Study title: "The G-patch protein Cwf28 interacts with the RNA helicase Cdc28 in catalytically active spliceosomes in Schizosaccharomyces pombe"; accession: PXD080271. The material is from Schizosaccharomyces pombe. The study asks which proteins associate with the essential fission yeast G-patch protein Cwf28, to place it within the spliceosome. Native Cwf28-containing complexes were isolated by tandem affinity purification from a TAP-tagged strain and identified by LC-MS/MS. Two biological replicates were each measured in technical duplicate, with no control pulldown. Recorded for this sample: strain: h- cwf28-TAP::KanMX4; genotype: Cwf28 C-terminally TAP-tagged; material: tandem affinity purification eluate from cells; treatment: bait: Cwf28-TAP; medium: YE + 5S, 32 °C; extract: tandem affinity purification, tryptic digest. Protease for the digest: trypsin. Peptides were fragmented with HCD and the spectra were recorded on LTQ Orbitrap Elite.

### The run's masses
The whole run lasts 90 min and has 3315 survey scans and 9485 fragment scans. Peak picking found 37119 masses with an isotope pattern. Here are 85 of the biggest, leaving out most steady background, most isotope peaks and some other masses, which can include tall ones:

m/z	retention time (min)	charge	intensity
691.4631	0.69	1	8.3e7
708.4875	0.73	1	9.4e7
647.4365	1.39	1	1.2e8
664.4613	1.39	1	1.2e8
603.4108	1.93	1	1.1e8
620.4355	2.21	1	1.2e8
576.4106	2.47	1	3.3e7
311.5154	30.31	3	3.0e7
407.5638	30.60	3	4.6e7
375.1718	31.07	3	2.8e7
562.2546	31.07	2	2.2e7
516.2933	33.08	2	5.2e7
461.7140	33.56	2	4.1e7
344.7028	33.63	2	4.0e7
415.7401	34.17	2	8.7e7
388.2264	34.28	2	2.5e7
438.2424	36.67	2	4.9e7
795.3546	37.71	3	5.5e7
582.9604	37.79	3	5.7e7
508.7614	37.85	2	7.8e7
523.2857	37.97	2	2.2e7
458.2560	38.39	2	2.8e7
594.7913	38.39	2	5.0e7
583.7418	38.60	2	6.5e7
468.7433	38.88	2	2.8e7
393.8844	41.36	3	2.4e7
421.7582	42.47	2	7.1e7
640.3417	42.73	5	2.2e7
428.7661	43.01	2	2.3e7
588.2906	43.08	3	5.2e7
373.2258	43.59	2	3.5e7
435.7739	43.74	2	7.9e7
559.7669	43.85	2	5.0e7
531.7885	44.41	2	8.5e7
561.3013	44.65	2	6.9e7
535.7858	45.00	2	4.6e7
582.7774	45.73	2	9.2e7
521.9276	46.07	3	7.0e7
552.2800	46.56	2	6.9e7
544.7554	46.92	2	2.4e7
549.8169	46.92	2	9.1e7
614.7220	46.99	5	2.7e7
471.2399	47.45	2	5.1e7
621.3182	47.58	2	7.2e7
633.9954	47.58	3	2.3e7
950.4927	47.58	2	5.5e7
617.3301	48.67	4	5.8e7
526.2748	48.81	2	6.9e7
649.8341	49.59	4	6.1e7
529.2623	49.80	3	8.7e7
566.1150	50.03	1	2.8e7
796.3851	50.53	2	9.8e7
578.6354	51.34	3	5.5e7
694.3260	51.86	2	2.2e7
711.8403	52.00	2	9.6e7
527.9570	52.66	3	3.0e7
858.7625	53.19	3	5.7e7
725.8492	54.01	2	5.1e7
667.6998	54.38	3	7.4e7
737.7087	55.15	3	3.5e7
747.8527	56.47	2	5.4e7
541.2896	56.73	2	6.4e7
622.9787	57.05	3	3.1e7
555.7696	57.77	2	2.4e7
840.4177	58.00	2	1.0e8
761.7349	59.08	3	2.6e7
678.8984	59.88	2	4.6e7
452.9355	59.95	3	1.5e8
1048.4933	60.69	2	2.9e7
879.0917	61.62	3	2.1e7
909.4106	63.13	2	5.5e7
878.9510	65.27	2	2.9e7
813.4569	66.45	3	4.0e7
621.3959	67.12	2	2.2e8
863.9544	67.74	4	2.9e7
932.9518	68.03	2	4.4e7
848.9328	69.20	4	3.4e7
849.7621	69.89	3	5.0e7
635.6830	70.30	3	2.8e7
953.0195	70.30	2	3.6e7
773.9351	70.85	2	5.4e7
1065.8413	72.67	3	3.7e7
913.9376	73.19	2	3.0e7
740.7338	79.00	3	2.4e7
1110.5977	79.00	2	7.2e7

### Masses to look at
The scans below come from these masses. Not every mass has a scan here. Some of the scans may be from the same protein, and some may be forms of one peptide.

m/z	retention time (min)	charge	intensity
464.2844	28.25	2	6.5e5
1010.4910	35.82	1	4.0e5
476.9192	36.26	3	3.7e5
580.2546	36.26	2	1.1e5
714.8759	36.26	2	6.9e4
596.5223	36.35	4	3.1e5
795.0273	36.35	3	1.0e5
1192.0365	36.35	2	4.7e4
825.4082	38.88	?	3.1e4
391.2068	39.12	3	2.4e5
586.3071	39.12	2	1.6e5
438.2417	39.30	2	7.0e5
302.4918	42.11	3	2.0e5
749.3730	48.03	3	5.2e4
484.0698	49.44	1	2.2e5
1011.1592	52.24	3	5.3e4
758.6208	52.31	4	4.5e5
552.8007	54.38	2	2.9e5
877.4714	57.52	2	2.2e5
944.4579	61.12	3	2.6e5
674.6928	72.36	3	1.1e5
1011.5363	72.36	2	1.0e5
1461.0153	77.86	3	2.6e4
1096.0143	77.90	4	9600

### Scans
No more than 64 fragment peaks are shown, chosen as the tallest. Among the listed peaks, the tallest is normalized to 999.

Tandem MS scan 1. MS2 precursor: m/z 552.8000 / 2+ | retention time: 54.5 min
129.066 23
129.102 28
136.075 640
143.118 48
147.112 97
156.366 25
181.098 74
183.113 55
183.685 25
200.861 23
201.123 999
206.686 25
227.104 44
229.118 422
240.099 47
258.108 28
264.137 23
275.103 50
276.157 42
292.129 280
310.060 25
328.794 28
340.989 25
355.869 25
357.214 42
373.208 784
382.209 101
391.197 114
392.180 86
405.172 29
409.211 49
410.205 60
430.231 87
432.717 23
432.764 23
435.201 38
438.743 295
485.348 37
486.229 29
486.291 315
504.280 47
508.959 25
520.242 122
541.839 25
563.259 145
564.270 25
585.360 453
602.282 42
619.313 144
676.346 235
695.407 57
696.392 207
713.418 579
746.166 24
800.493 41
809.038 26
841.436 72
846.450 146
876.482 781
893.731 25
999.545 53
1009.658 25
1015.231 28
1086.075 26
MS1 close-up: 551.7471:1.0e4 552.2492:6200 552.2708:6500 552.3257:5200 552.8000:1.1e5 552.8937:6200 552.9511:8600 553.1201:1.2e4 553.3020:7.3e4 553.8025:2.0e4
Best candidate: DLYQVLPEK
Reliability: confident
Lower-ranked matches: none
Interpreted peaks: 129.102 is y1-H2O | 136.075 is Y immonium | 147.112 is y1 | 201.123 is a2 | 227.104 is internal PE | 229.118 is b2 | 276.157 is y2 | 292.129 is internal YQ | 357.214 is y6++ | 373.208 is y3 | 391.197 is internal YQV | 392.180 is b3 | 430.231 is y7-NH3++ | 438.743 is y7++ | 486.291 is y4 | 504.280 is internal LYQV | 520.242 is b4 | 585.360 is y5 | 602.282 is b5-NH3 | 619.313 is b5 | 695.407 is y6-H2O | 696.392 is y6-NH3 | 713.418 is y6 | 876.482 is y7

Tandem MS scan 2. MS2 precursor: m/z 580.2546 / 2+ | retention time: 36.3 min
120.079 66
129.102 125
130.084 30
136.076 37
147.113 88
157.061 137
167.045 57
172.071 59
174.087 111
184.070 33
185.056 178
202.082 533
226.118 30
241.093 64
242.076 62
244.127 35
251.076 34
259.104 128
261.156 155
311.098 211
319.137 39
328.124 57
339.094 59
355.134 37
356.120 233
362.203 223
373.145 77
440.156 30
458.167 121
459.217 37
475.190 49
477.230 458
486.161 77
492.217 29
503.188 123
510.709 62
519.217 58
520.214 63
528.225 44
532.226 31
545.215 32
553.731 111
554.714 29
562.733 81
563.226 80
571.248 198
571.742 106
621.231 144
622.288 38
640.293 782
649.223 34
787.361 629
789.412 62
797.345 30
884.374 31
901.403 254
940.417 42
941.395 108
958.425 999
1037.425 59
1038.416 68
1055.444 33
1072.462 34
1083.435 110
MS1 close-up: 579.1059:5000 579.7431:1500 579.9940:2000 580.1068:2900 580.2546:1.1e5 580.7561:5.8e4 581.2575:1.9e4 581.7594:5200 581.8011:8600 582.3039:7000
Best candidate: SNGNFYDTNK
Reliability: confident
Lower-ranked matches: none
Interpreted peaks: 120.079 is F immonium | 129.102 is y1-H2O | 130.084 is y1-NH3 | 136.076 is Y immonium | 147.113 is y1 | 172.071 is internal NG | 174.087 is a2 | 184.070 is b2-H2O | 185.056 is b2-NH3 | 202.082 is b2 | 241.093 is b3-H2O | 242.076 is b3-NH3 | 244.127 is y2-NH3 | 259.104 is b3 | 261.156 is y2 | 355.134 is b4-H2O | 356.120 is b4-NH3 | 362.203 is y3 | 373.145 is b4 | 459.217 is y4-H2O | 477.230 is y4 | 492.217 is a5 | 503.188 is b5-NH3 | 520.214 is b5 | 528.225 is y9-NH3++ | 571.248 is prec-H2O++ | 571.742 is prec-NH3++ | 622.288 is y5-H2O | 640.293 is y5 | 787.361 is y6 | 884.374 is y7-NH3 | 901.403 is y7 | 940.417 is y8-H2O | 941.395 is y8-NH3 | 958.425 is y8 | 1055.444 is y9-NH3 | 1072.462 is y9

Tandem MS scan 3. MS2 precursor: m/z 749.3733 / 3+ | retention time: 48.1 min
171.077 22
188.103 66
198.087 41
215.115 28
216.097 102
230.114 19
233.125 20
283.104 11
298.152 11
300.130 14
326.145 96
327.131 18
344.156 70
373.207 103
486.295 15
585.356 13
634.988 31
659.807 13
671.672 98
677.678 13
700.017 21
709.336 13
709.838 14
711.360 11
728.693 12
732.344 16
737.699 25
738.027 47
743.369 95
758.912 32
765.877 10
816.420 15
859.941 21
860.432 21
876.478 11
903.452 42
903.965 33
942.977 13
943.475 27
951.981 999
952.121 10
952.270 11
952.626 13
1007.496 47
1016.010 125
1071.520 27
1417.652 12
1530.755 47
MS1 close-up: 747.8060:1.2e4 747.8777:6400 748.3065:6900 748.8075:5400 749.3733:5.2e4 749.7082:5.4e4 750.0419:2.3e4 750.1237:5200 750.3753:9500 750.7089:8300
Compared with scan 1, this peptide measures about 1141.51 Da heavier. Recurring here: that scan's y3, y4, y5 and y7.
Best candidate: NTQPSSDAANRDLYQVLPEK
Reliability: confident
Lower-ranked matches: none
Interpreted peaks: 188.103 is a2 | 198.087 is b2-H2O | 216.097 is b2 | 230.114 is internal TQ | 326.145 is b3-H2O | 327.131 is b3-NH3 | 344.156 is b3 | 373.207 is y3 | 486.295 is y4 | 585.356 is y5 | 634.988 is y17+++ | 677.678 is y18+++ | 711.360 is y19+++ | 743.369 is prec-H2O+++ | 758.912 is y13++ | 816.420 is y14++ | 859.941 is y15++ | 876.478 is y7 | 903.452 is y16++ | 942.977 is y17-H2O++ | 943.475 is y17-NH3++ | 951.981 is y17++ | 1007.496 is y18-NH3++ | 1016.010 is y18++

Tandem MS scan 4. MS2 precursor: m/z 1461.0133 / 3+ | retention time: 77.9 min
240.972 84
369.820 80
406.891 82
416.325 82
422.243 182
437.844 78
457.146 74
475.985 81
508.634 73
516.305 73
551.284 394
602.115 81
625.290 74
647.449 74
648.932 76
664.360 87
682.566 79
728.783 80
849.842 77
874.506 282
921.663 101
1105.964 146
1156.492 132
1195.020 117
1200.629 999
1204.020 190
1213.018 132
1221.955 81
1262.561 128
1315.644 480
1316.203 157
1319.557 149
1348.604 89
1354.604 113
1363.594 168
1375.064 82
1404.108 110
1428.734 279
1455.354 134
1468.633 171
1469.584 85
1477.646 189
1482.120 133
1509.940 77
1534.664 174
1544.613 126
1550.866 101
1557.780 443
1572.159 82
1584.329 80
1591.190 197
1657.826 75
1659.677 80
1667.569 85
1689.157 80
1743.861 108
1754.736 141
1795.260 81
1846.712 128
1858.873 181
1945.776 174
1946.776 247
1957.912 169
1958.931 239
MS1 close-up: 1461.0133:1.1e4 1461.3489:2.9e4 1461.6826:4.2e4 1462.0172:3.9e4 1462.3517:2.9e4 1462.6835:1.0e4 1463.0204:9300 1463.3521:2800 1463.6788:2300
Best candidate: SNGNFYDTNKTDSVDGMVYTTIVDSVELDPNDPLIEQFK
Reliability: fairly confident
Lower-ranked matches: none
Interpreted peaks: 422.243 is y3 | 551.284 is y4 | 664.360 is y5 | 849.842 is b16-NH3++ | 874.506 is y7 | 1200.629 is y10 | 1204.020 is b22-NH3++ | 1315.644 is y11 | 1354.604 is b25-NH3++ | 1404.108 is b26-NH3++ | 1428.734 is y12 | 1455.354 is prec-NH3+++ | 1468.633 is b27-NH3++ | 1557.780 is y13 | 1591.190 is b29++ | 1743.861 is y15 | 1858.873 is y16

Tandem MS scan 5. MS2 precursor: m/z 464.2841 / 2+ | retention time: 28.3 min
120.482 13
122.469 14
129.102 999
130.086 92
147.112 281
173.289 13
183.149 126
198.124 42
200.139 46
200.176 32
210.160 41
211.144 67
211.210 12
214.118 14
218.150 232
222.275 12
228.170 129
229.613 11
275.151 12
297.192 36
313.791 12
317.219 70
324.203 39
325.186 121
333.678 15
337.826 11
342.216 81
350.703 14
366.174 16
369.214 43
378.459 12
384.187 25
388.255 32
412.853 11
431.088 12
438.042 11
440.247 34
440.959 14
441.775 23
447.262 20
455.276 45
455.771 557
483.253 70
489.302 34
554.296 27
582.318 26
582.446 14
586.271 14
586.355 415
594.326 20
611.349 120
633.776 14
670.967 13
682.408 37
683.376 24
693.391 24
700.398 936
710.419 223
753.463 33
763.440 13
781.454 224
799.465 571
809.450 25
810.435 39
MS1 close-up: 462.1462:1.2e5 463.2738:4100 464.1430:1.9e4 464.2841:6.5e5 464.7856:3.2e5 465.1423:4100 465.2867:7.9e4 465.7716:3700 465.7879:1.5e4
Best candidate: KVNPTAVAK
Reliability: confident
Lower-ranked matches: none
Interpreted peaks: 129.102 is y1-H2O | 130.086 is y1-NH3 | 147.112 is y1 | 200.139 is y2-H2O | 200.176 is a2 | 210.160 is b2-H2O | 211.144 is b2-NH3 | 214.118 is internal VN | 218.150 is y2 | 228.170 is b2 | 317.219 is y3 | 324.203 is b3-H2O | 325.186 is b3-NH3 | 342.216 is b3 | 350.703 is y7++ | 369.214 is internal PTAV | 384.187 is internal NPTA | 388.255 is y4 | 440.247 is internal PTAVA | 455.276 is prec-H2O++ | 455.771 is prec-NH3++ | 489.302 is y5 | 586.355 is y6 | 594.326 is b6-NH3 | 611.349 is b6 | 683.376 is y7-NH3 | 693.391 is b7-NH3 | 700.398 is y7 | 710.419 is b7 | 753.463 is a8 | 763.440 is b8-H2O | 781.454 is b8 | 799.465 is y8

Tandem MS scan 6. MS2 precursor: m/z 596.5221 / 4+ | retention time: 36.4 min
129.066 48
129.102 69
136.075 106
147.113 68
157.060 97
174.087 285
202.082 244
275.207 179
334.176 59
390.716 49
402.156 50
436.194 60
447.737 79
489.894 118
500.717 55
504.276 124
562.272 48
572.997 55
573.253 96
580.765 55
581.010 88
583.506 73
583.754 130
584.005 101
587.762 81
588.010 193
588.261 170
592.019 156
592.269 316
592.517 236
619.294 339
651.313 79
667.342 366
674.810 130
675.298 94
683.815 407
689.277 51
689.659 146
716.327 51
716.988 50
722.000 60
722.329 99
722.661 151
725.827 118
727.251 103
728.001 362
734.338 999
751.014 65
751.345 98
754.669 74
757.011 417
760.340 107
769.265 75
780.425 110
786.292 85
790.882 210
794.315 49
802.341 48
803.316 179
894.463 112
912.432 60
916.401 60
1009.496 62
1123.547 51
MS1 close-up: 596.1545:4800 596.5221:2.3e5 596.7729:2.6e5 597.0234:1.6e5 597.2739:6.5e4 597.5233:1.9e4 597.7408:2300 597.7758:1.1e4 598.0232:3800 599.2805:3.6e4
Best candidate: NSDDKDQLTENNDNLYNDKK
Reliability: confident
Lower-ranked matches: none
Interpreted peaks: 129.102 is y1-H2O | 136.075 is Y immonium | 147.113 is y1 | 174.087 is a2 | 202.082 is b2 | 275.207 is y2 | 334.176 is y5++ | 390.716 is y6++ | 447.737 is y7++ | 489.894 is y12+++ | 500.717 is b9-NH3++ | 504.276 is y4 | 562.272 is y9++ | 592.019 is prec-H2O++++ | 592.269 is prec-NH3++++ | 592.517 is prec-NH3++++ isotope | 619.294 is y10++ | 651.313 is y16+++ | 667.342 is y5 | 674.810 is y11-H2O++ | 675.298 is y11-NH3++ | 683.815 is y11++ | 689.659 is y17+++ | 725.827 is y12-NH3++ | 728.001 is y18+++ | 734.338 is y12++ | 757.011 is y19+++ | 780.425 is y6 | 786.292 is b7-NH3 | 790.882 is y13++ | 803.316 is b7 | 894.463 is y7 | 916.401 is b8 | 1009.496 is y8 | 1123.547 is y9

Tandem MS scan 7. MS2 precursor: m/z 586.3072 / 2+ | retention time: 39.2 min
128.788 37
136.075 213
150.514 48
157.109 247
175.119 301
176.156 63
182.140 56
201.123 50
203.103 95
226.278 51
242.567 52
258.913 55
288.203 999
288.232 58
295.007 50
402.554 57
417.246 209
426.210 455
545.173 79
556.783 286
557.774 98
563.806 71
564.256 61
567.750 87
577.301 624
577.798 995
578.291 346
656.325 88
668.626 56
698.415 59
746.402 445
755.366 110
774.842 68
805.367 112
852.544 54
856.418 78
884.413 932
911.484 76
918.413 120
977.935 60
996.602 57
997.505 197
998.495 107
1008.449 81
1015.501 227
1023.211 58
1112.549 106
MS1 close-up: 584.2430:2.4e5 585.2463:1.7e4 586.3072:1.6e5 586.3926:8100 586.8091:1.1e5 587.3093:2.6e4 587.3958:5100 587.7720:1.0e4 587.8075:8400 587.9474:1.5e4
Best candidate: RPGDISEELR
Reliability: confident
Lower-ranked matches: none
Interpreted peaks: 157.109 is y1-H2O | 175.119 is y1 | 201.123 is internal IS | 288.203 is y2 | 417.246 is y3 | 426.210 is b4 | 577.301 is prec-H2O++ | 577.798 is prec-NH3++ | 746.402 is y6 | 755.366 is b7 | 856.418 is a8 | 884.413 is b8 | 997.505 is b9 | 1015.501 is y9

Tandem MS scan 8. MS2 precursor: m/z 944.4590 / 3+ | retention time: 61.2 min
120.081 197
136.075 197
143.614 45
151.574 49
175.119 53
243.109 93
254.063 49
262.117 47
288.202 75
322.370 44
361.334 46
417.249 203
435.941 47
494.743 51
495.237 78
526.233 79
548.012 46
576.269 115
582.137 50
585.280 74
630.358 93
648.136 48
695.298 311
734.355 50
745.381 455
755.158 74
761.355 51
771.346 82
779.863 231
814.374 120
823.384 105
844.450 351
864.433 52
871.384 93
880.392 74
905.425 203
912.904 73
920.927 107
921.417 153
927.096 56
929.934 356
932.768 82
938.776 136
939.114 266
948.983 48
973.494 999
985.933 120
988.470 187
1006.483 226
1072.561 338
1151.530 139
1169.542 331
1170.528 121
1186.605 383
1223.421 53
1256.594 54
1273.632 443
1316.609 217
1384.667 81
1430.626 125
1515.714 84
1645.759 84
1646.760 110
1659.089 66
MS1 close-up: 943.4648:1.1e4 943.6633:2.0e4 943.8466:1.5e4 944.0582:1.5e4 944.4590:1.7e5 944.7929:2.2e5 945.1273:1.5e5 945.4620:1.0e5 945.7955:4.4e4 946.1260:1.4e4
Best candidate: EDLHAEPLTYFNQSNVEVDNVELR
Reliability: fairly confident
Lower-ranked matches: none
Interpreted peaks: 120.081 is F immonium | 136.075 is Y immonium | 175.119 is y1 | 243.109 is internal NQ | 262.117 is internal FN | 288.202 is y2 | 417.249 is y3 | 494.743 is b9-H2O++ | 576.269 is b10-H2O++ | 585.280 is b10++ | 630.358 is y5 | 695.298 is b6 | 745.381 is y6 | 771.346 is b13-NH3++ | 779.863 is b13++ | 814.374 is b14-H2O++ | 823.384 is b14++ | 844.450 is y7 | 871.384 is b15-H2O++ | 880.392 is b15++ | 905.425 is b8 | 920.927 is b16-H2O++ | 921.417 is b16-NH3++ | 929.934 is b16++ | 938.776 is prec-NH3+++ | 939.114 is prec-NH3+++ isotope | 973.494 is y8 | 985.933 is b17-NH3++ | 988.470 is b9-H2O | 1006.483 is b9 | 1072.561 is y9 | 1151.530 is b10-H2O | 1169.542 is b10 | 1186.605 is y10 | 1256.594 is y11-NH3 | 1273.632 is y11 | 1316.609 is b11 | 1384.667 is y12-NH3 | 1515.714 is y13 | 1645.759 is b14 | 1646.760 is b14 isotope

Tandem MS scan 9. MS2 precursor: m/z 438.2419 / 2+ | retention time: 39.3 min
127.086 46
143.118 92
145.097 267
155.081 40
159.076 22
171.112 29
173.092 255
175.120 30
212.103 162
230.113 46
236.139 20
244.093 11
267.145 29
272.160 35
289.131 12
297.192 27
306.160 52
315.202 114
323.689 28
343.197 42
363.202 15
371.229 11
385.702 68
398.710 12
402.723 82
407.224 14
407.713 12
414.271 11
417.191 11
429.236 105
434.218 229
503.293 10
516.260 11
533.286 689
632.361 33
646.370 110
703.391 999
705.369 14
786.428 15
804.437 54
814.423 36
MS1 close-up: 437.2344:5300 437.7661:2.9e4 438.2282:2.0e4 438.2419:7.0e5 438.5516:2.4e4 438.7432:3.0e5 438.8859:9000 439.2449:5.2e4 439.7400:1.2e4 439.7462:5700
Best candidate: ATGIVQMR
Reliability: confident
Lower-ranked matches: none
Interpreted peaks: 143.118 is internal GI-CO | 145.097 is a2 | 155.081 is b2-H2O | 159.076 is internal TG | 171.112 is internal GI | 173.092 is b2 | 175.120 is y1 | 212.103 is b3-H2O | 230.113 is b3 | 267.145 is y4++ | 272.160 is internal TGI | 289.131 is y2-NH3 | 306.160 is y2 | 315.202 is a4 | 323.689 is y5++ | 343.197 is b4 | 371.229 is internal TGIV | 402.723 is y7++ | 417.191 is y3-NH3 | 429.236 is prec-H2O++ | 434.218 is y3 | 516.260 is y4-NH3 | 533.286 is y4 | 646.370 is y5 | 703.391 is y6 | 786.428 is y7-H2O | 804.437 is y7

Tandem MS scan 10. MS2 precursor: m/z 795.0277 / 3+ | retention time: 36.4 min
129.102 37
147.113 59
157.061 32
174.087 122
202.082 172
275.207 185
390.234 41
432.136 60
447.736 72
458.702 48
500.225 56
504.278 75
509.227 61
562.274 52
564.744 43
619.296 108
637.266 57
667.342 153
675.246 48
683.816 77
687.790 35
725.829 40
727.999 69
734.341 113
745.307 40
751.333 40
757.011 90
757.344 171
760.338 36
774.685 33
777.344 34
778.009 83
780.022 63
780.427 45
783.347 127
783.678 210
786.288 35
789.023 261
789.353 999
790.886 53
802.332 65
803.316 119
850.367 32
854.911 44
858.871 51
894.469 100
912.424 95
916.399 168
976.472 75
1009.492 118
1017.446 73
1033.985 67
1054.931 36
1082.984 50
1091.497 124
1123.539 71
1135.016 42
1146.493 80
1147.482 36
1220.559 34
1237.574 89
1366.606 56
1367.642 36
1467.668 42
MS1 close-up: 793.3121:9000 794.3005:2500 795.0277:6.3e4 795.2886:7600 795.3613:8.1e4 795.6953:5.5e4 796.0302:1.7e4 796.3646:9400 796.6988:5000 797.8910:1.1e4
Same neutral mass as scan 6, in a different charge state and at about the same time. The peaks in common include scan 6's y9, y9++, y10++, y11++, y12++, y13++, y18+++ and y19+++.
Best candidate: NSDDKDQLTENNDNLYNDKK
Reliability: confident
Lower-ranked matches: none
Interpreted peaks: 129.102 is y1-H2O | 147.113 is y1 | 174.087 is a2 | 202.082 is b2 | 275.207 is y2 | 390.234 is y3 | 432.136 is b4 | 447.736 is y7++ | 458.702 is b8++ | 500.225 is b9-H2O++ | 504.278 is y4 | 509.227 is b9++ | 562.274 is y9++ | 564.744 is b10-H2O++ | 619.296 is y10++ | 667.342 is y5 | 683.816 is y11++ | 687.790 is b12++ | 725.829 is y12-NH3++ | 727.999 is y18+++ | 734.341 is y12++ | 745.307 is b13++ | 757.011 is y19+++ | 757.344 is y19+++ isotope | 780.427 is y6 | 786.288 is b7-NH3 | 789.023 is prec-H2O+++ | 789.353 is prec-NH3+++ | 790.886 is y13++ | 802.332 is b14++ | 803.316 is b7 | 850.367 is b15-NH3++ | 854.911 is y14++ | 858.871 is b15++ | 894.469 is y7 | 912.424 is y15++ | 916.399 is b8 | 976.472 is y16++ | 1009.492 is y8 | 1017.446 is b9 | 1033.985 is y17++ | 1054.931 is b18++ | 1082.984 is y18-NH3++ | 1091.497 is y18++ | 1123.539 is y9 | 1135.016 is y19++ | 1146.493 is b10 | 1220.559 is y10-NH3 | 1237.574 is y10 | 1366.606 is y11 | 1467.668 is y12

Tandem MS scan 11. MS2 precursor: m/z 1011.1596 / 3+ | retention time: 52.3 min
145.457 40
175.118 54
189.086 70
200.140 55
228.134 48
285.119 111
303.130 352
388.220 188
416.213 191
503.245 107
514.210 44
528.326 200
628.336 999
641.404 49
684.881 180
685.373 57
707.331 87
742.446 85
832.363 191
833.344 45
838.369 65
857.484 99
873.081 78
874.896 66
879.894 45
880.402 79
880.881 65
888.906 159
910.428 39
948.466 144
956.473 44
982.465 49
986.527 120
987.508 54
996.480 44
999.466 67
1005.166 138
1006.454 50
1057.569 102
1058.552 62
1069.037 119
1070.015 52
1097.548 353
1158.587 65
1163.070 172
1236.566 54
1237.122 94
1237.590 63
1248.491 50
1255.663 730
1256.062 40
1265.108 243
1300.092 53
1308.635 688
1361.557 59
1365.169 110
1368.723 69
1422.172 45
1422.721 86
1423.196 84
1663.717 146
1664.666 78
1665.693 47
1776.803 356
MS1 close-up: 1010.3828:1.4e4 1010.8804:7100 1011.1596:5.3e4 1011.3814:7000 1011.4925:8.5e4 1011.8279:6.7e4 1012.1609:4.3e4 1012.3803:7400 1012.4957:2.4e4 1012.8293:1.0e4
Best candidate: STNISGFMGPQHQYDIPTAEDTLPQKR
Reliability: confident
Lower-ranked matches: none
Interpreted peaks: 175.118 is y1 | 189.086 is b2 | 200.140 is internal NI-CO | 228.134 is internal NI | 285.119 is b3-H2O | 303.130 is b3 | 388.220 is a4 | 416.213 is b4 | 503.245 is b5 | 514.210 is internal PTAED | 528.326 is y4 | 628.336 is y11++ | 641.404 is y5 | 684.881 is y12++ | 707.331 is b7 | 832.363 is b15++ | 838.369 is b8 | 857.484 is y7 | 879.894 is b16-H2O++ | 880.402 is b16-NH3++ | 888.906 is b16++ | 948.466 is y25+++ | 956.473 is y16++ | 986.527 is y8 | 1005.166 is prec-H2O+++ | 1057.569 is y9 | 1069.037 is y18++ | 1097.548 is y19++ | 1163.070 is y20++ | 1255.663 is y11 | 1265.108 is y22++ | 1308.635 is y23++ | 1365.169 is y24++ | 1663.717 is b15 | 1776.803 is b16

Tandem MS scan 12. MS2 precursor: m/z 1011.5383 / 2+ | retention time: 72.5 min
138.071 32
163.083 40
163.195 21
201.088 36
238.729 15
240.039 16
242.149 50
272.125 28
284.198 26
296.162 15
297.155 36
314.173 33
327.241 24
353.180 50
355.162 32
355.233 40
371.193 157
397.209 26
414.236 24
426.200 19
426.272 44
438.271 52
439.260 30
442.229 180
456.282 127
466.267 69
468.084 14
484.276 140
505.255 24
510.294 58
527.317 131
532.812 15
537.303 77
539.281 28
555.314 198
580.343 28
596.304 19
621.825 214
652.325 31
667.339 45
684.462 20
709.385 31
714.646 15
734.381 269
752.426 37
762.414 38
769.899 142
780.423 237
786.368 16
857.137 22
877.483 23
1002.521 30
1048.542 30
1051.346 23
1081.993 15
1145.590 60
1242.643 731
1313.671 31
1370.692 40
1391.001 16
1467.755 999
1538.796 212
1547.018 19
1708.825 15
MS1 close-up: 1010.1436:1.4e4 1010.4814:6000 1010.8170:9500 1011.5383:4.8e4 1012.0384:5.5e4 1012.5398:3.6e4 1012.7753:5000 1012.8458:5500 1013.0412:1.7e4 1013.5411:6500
Best candidate: EALGIAPGAPPPWLFAMQR
Reliability: confident
Lower-ranked matches: none
Interpreted peaks: 201.088 is b2 | 242.149 is internal ALG | 284.198 is internal LGI | 296.162 is b3-H2O | 297.155 is internal APGA | 314.173 is b3 | 353.180 is b4-H2O | 355.233 is internal ALGI | 371.193 is b4 | 456.282 is a5 | 466.267 is b5-H2O | 484.276 is b5 | 505.255 is y4 | 527.317 is a6 | 537.303 is b6-H2O | 555.314 is b6 | 621.825 is y10++ | 652.325 is y5 | 709.385 is b8 | 734.381 is y13++ | 752.426 is a9 | 762.414 is b9-H2O | 769.899 is y14++ | 780.423 is b9 | 877.483 is b10 | 1002.521 is prec-H2O++ | 1048.542 is y8 | 1145.590 is y9 | 1242.643 is y10 | 1313.671 is y11 | 1370.692 is y12 | 1467.755 is y13 | 1538.796 is y14

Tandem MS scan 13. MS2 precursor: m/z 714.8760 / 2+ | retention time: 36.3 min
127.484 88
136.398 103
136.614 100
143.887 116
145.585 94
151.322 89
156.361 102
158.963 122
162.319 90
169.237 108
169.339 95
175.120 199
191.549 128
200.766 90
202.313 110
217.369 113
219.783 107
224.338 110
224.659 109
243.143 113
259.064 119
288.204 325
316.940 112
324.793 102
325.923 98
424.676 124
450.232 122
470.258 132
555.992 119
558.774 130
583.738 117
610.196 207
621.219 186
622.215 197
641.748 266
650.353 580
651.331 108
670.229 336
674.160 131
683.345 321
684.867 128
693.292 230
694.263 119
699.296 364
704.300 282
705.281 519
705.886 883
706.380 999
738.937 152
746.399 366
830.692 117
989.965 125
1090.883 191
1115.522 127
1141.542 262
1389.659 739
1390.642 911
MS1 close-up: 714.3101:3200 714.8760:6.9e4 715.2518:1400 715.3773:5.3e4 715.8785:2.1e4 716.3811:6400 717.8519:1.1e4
Against scan 7, this peptide measures about 257.14 Da heavier. Recurring here: scan 7's y1, y2 and y6. Moved by the same mass: scan 7's b4 to 683.345 (b6 here), b8 to 1141.542 (b10 here).
Best candidate: EKRPGDISEELR
Reliability: fairly confident
Lower-ranked matches: none
Interpreted peaks: 175.120 is y1 | 288.204 is y2 | 650.353 is y11++ | 683.345 is b6 | 746.399 is y6 | 1141.542 is b10

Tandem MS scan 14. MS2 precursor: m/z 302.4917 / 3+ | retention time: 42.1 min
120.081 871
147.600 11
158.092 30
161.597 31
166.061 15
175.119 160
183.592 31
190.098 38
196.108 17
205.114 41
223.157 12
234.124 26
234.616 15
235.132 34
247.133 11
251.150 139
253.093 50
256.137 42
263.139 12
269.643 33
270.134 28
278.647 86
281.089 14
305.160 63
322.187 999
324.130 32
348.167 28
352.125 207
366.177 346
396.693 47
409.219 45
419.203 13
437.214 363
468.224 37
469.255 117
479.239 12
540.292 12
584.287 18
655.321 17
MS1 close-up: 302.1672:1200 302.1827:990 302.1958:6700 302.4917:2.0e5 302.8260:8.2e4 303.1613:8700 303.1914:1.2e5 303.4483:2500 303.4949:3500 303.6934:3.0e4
Best candidate: LHDAFFR
Reliability: confident
Lower-ranked matches: none
Interpreted peaks: 120.081 is F immonium | 158.092 is y1-NH3 | 161.597 is y2++ | 175.119 is y1 | 183.592 is b3++ | 223.157 is a2 | 235.132 is y3++ | 251.150 is b2 | 253.093 is internal HD | 305.160 is y2-NH3 | 322.187 is y2 | 324.130 is internal HDA | 348.167 is b3-H2O | 366.177 is b3 | 396.693 is y6++ | 409.219 is a4 | 419.203 is b4-H2O | 437.214 is b4 | 469.255 is y3 | 540.292 is y4 | 584.287 is b5 | 655.321 is y5

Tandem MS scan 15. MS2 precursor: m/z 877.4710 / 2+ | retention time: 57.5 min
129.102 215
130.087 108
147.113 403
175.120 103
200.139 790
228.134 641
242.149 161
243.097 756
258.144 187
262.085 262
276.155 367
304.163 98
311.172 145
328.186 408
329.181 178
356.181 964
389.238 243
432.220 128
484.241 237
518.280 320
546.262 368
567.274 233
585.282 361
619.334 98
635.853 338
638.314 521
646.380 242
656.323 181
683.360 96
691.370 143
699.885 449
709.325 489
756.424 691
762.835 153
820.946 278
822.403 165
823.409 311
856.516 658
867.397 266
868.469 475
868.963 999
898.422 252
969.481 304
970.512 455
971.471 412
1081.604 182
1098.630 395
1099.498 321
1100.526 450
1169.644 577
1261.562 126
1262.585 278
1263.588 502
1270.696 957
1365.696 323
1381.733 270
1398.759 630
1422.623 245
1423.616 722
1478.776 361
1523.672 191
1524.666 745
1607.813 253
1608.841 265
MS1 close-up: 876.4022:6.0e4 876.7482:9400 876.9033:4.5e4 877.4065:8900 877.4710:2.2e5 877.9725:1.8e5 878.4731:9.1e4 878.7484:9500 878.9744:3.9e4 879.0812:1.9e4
Best candidate: [Acetyl]-AEIQTAQNPLKELEK
Reliability: confident
Lower-ranked matches: none
Interpreted peaks: 129.102 is y1-H2O | 130.087 is y1-NH3 | 147.113 is y1 | 242.149 is internal IQ | 243.097 is b2 | 258.144 is y2-H2O | 276.155 is y2 | 328.186 is a3 | 356.181 is b3 | 389.238 is y3 | 484.241 is b4 | 518.280 is y4 | 567.274 is b5-H2O | 585.282 is b5 | 635.853 is y11++ | 638.314 is b6-H2O | 646.380 is y5 | 656.323 is b6 | 683.360 is b12++ | 691.370 is y12-NH3++ | 699.885 is y12++ | 756.424 is y13++ | 820.946 is y14++ | 856.516 is y7 | 868.469 is prec-H2O++ | 868.963 is prec-NH3++ | 898.422 is b8 | 1169.644 is y10 | 1270.696 is y11 | 1365.696 is b12 | 1381.733 is y12-NH3 | 1398.759 is y12 | 1478.776 is b13 | 1607.813 is b14

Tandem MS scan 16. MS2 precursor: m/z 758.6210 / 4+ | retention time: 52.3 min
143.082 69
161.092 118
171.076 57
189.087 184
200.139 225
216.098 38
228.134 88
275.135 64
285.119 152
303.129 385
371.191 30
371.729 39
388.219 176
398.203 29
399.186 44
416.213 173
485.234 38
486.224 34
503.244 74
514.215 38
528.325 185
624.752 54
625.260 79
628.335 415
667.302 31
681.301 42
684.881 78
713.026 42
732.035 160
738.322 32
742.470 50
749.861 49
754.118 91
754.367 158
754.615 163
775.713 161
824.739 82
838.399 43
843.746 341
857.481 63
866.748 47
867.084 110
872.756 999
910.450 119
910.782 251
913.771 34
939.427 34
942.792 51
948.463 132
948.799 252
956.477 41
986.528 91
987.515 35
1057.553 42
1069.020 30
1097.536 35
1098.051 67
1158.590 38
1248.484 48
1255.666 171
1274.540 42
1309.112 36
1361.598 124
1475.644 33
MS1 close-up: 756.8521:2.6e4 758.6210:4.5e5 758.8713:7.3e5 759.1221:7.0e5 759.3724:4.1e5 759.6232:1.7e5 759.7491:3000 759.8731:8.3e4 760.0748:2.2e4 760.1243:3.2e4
Same neutral mass as scan 11, at another charge and at about the same time. Recurring here: scan 11's y9, y11, y11++, y12++, y16++, y18++, y19++ and y25+++.
Best candidate: STNISGFMGPQHQYDIPTAEDTLPQKR
Reliability: confident
Lower-ranked matches: none
Interpreted peaks: 161.092 is a2 | 171.076 is b2-H2O | 189.087 is b2 | 200.139 is internal NI-CO | 216.098 is internal TN | 228.134 is internal NI | 275.135 is a3 | 285.119 is b3-H2O | 303.129 is b3 | 371.729 is y6++ | 388.219 is a4 | 398.203 is b4-H2O | 399.186 is b4-NH3 | 416.213 is b4 | 485.234 is b5-H2O | 486.224 is b5-NH3 | 503.244 is b5 | 514.215 is internal PTAED | 528.325 is y4 | 628.335 is y11++ | 684.881 is y12++ | 713.026 is y18+++ | 732.035 is y19+++ | 754.118 is prec-H2O++++ | 754.367 is prec-NH3++++ | 754.615 is prec-NH3++++ isotope | 775.713 is y20+++ | 824.739 is y21+++ | 843.746 is y22+++ | 857.481 is y7 | 872.756 is y23+++ | 910.450 is y24+++ | 910.782 is y24+++ isotope | 948.463 is y25+++ | 948.799 is y25+++ isotope | 956.477 is y16++ | 986.528 is y8 | 1057.553 is y9 | 1069.020 is y18++ | 1097.536 is y19++ | 1255.666 is y11

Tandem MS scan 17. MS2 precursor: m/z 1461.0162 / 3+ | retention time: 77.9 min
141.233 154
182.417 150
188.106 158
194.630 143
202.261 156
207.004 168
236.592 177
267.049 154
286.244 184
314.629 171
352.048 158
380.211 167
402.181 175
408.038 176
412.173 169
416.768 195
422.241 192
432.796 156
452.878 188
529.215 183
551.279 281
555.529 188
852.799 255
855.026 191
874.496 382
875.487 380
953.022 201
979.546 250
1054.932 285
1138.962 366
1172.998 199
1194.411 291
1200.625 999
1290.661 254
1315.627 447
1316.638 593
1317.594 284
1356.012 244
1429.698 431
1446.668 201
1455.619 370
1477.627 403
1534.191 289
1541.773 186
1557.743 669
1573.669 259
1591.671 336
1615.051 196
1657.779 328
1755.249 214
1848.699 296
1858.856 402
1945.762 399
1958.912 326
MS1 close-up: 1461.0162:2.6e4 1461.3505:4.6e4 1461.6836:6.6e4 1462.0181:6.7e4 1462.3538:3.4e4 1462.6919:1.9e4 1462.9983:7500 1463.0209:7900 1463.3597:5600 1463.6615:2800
Same precursor as scan 4 and at about the same time. Shared peaks include scan 4's y3, y4, y7, y10, y11 and y16.
Best candidate: SNGNFYDTNKTDSVDGMVYTTIVDSVELDPNDPLIEQFK
Reliability: tentative
Lower-ranked matches: none
Interpreted peaks: 422.241 is y3 | 551.279 is y4 | 874.496 is y7 | 1054.932 is b19++ | 1200.625 is y10 | 1315.627 is y11 | 1316.638 is y11 isotope | 1557.743 is y13 | 1858.856 is y16

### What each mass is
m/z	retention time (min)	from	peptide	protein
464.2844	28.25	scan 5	KVNPTAVAK	rps2602
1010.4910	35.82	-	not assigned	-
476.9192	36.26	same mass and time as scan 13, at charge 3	EKRPGDISEELR	sap145
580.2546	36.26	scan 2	SNGNFYDTNK	sap145
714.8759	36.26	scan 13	EKRPGDISEELR	sap145
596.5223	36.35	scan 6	NSDDKDQLTENNDNLYNDKK	sap145
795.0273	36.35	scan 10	NSDDKDQLTENNDNLYNDKK	sap145
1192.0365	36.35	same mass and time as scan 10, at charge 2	NSDDKDQLTENNDNLYNDKK	sap145
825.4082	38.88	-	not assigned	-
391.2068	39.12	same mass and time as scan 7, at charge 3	RPGDISEELR	sap145
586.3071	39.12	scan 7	RPGDISEELR	sap145
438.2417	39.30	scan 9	ATGIVQMR	sap145
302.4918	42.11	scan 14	LHDAFFR	sap145
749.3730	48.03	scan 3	NTQPSSDAANRDLYQVLPEK	sap145
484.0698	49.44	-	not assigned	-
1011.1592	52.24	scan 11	STNISGFMGPQHQYDIPTAEDTLPQKR	sap145
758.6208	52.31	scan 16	STNISGFMGPQHQYDIPTAEDTLPQKR	sap145
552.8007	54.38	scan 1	DLYQVLPEK	sap145
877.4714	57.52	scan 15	[Acetyl]-AEIQTAQNPLKELEK	sap145
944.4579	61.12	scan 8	EDLHAEPLTYFNQSNVEVDNVELR	sap145
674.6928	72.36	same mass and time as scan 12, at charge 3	EALGIAPGAPPPWLFAMQR	sap145
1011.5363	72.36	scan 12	EALGIAPGAPPPWLFAMQR	sap145
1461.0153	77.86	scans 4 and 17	SNGNFYDTNKTDSVDGMVYTTIVDSVELDPNDPLIEQFK	sap145
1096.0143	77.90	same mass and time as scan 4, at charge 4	SNGNFYDTNKTDSVDGMVYTTIVDSVELDPNDPLIEQFK	sap145

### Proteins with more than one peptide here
- Scans 1, 2, 3, 4, 6, 7, 8, 9, 10, 11, 12, 13, 14, 15 and 16: 13 peptides of Pre-mRNA-splicing factor sap145 (sap145, Q9UUI3). These scans cover residues 2-16, 55-113, 241-248, 282-288, 314-344, 460-483 and 485-531 of its 585 residues. Scan 17 may belong here too.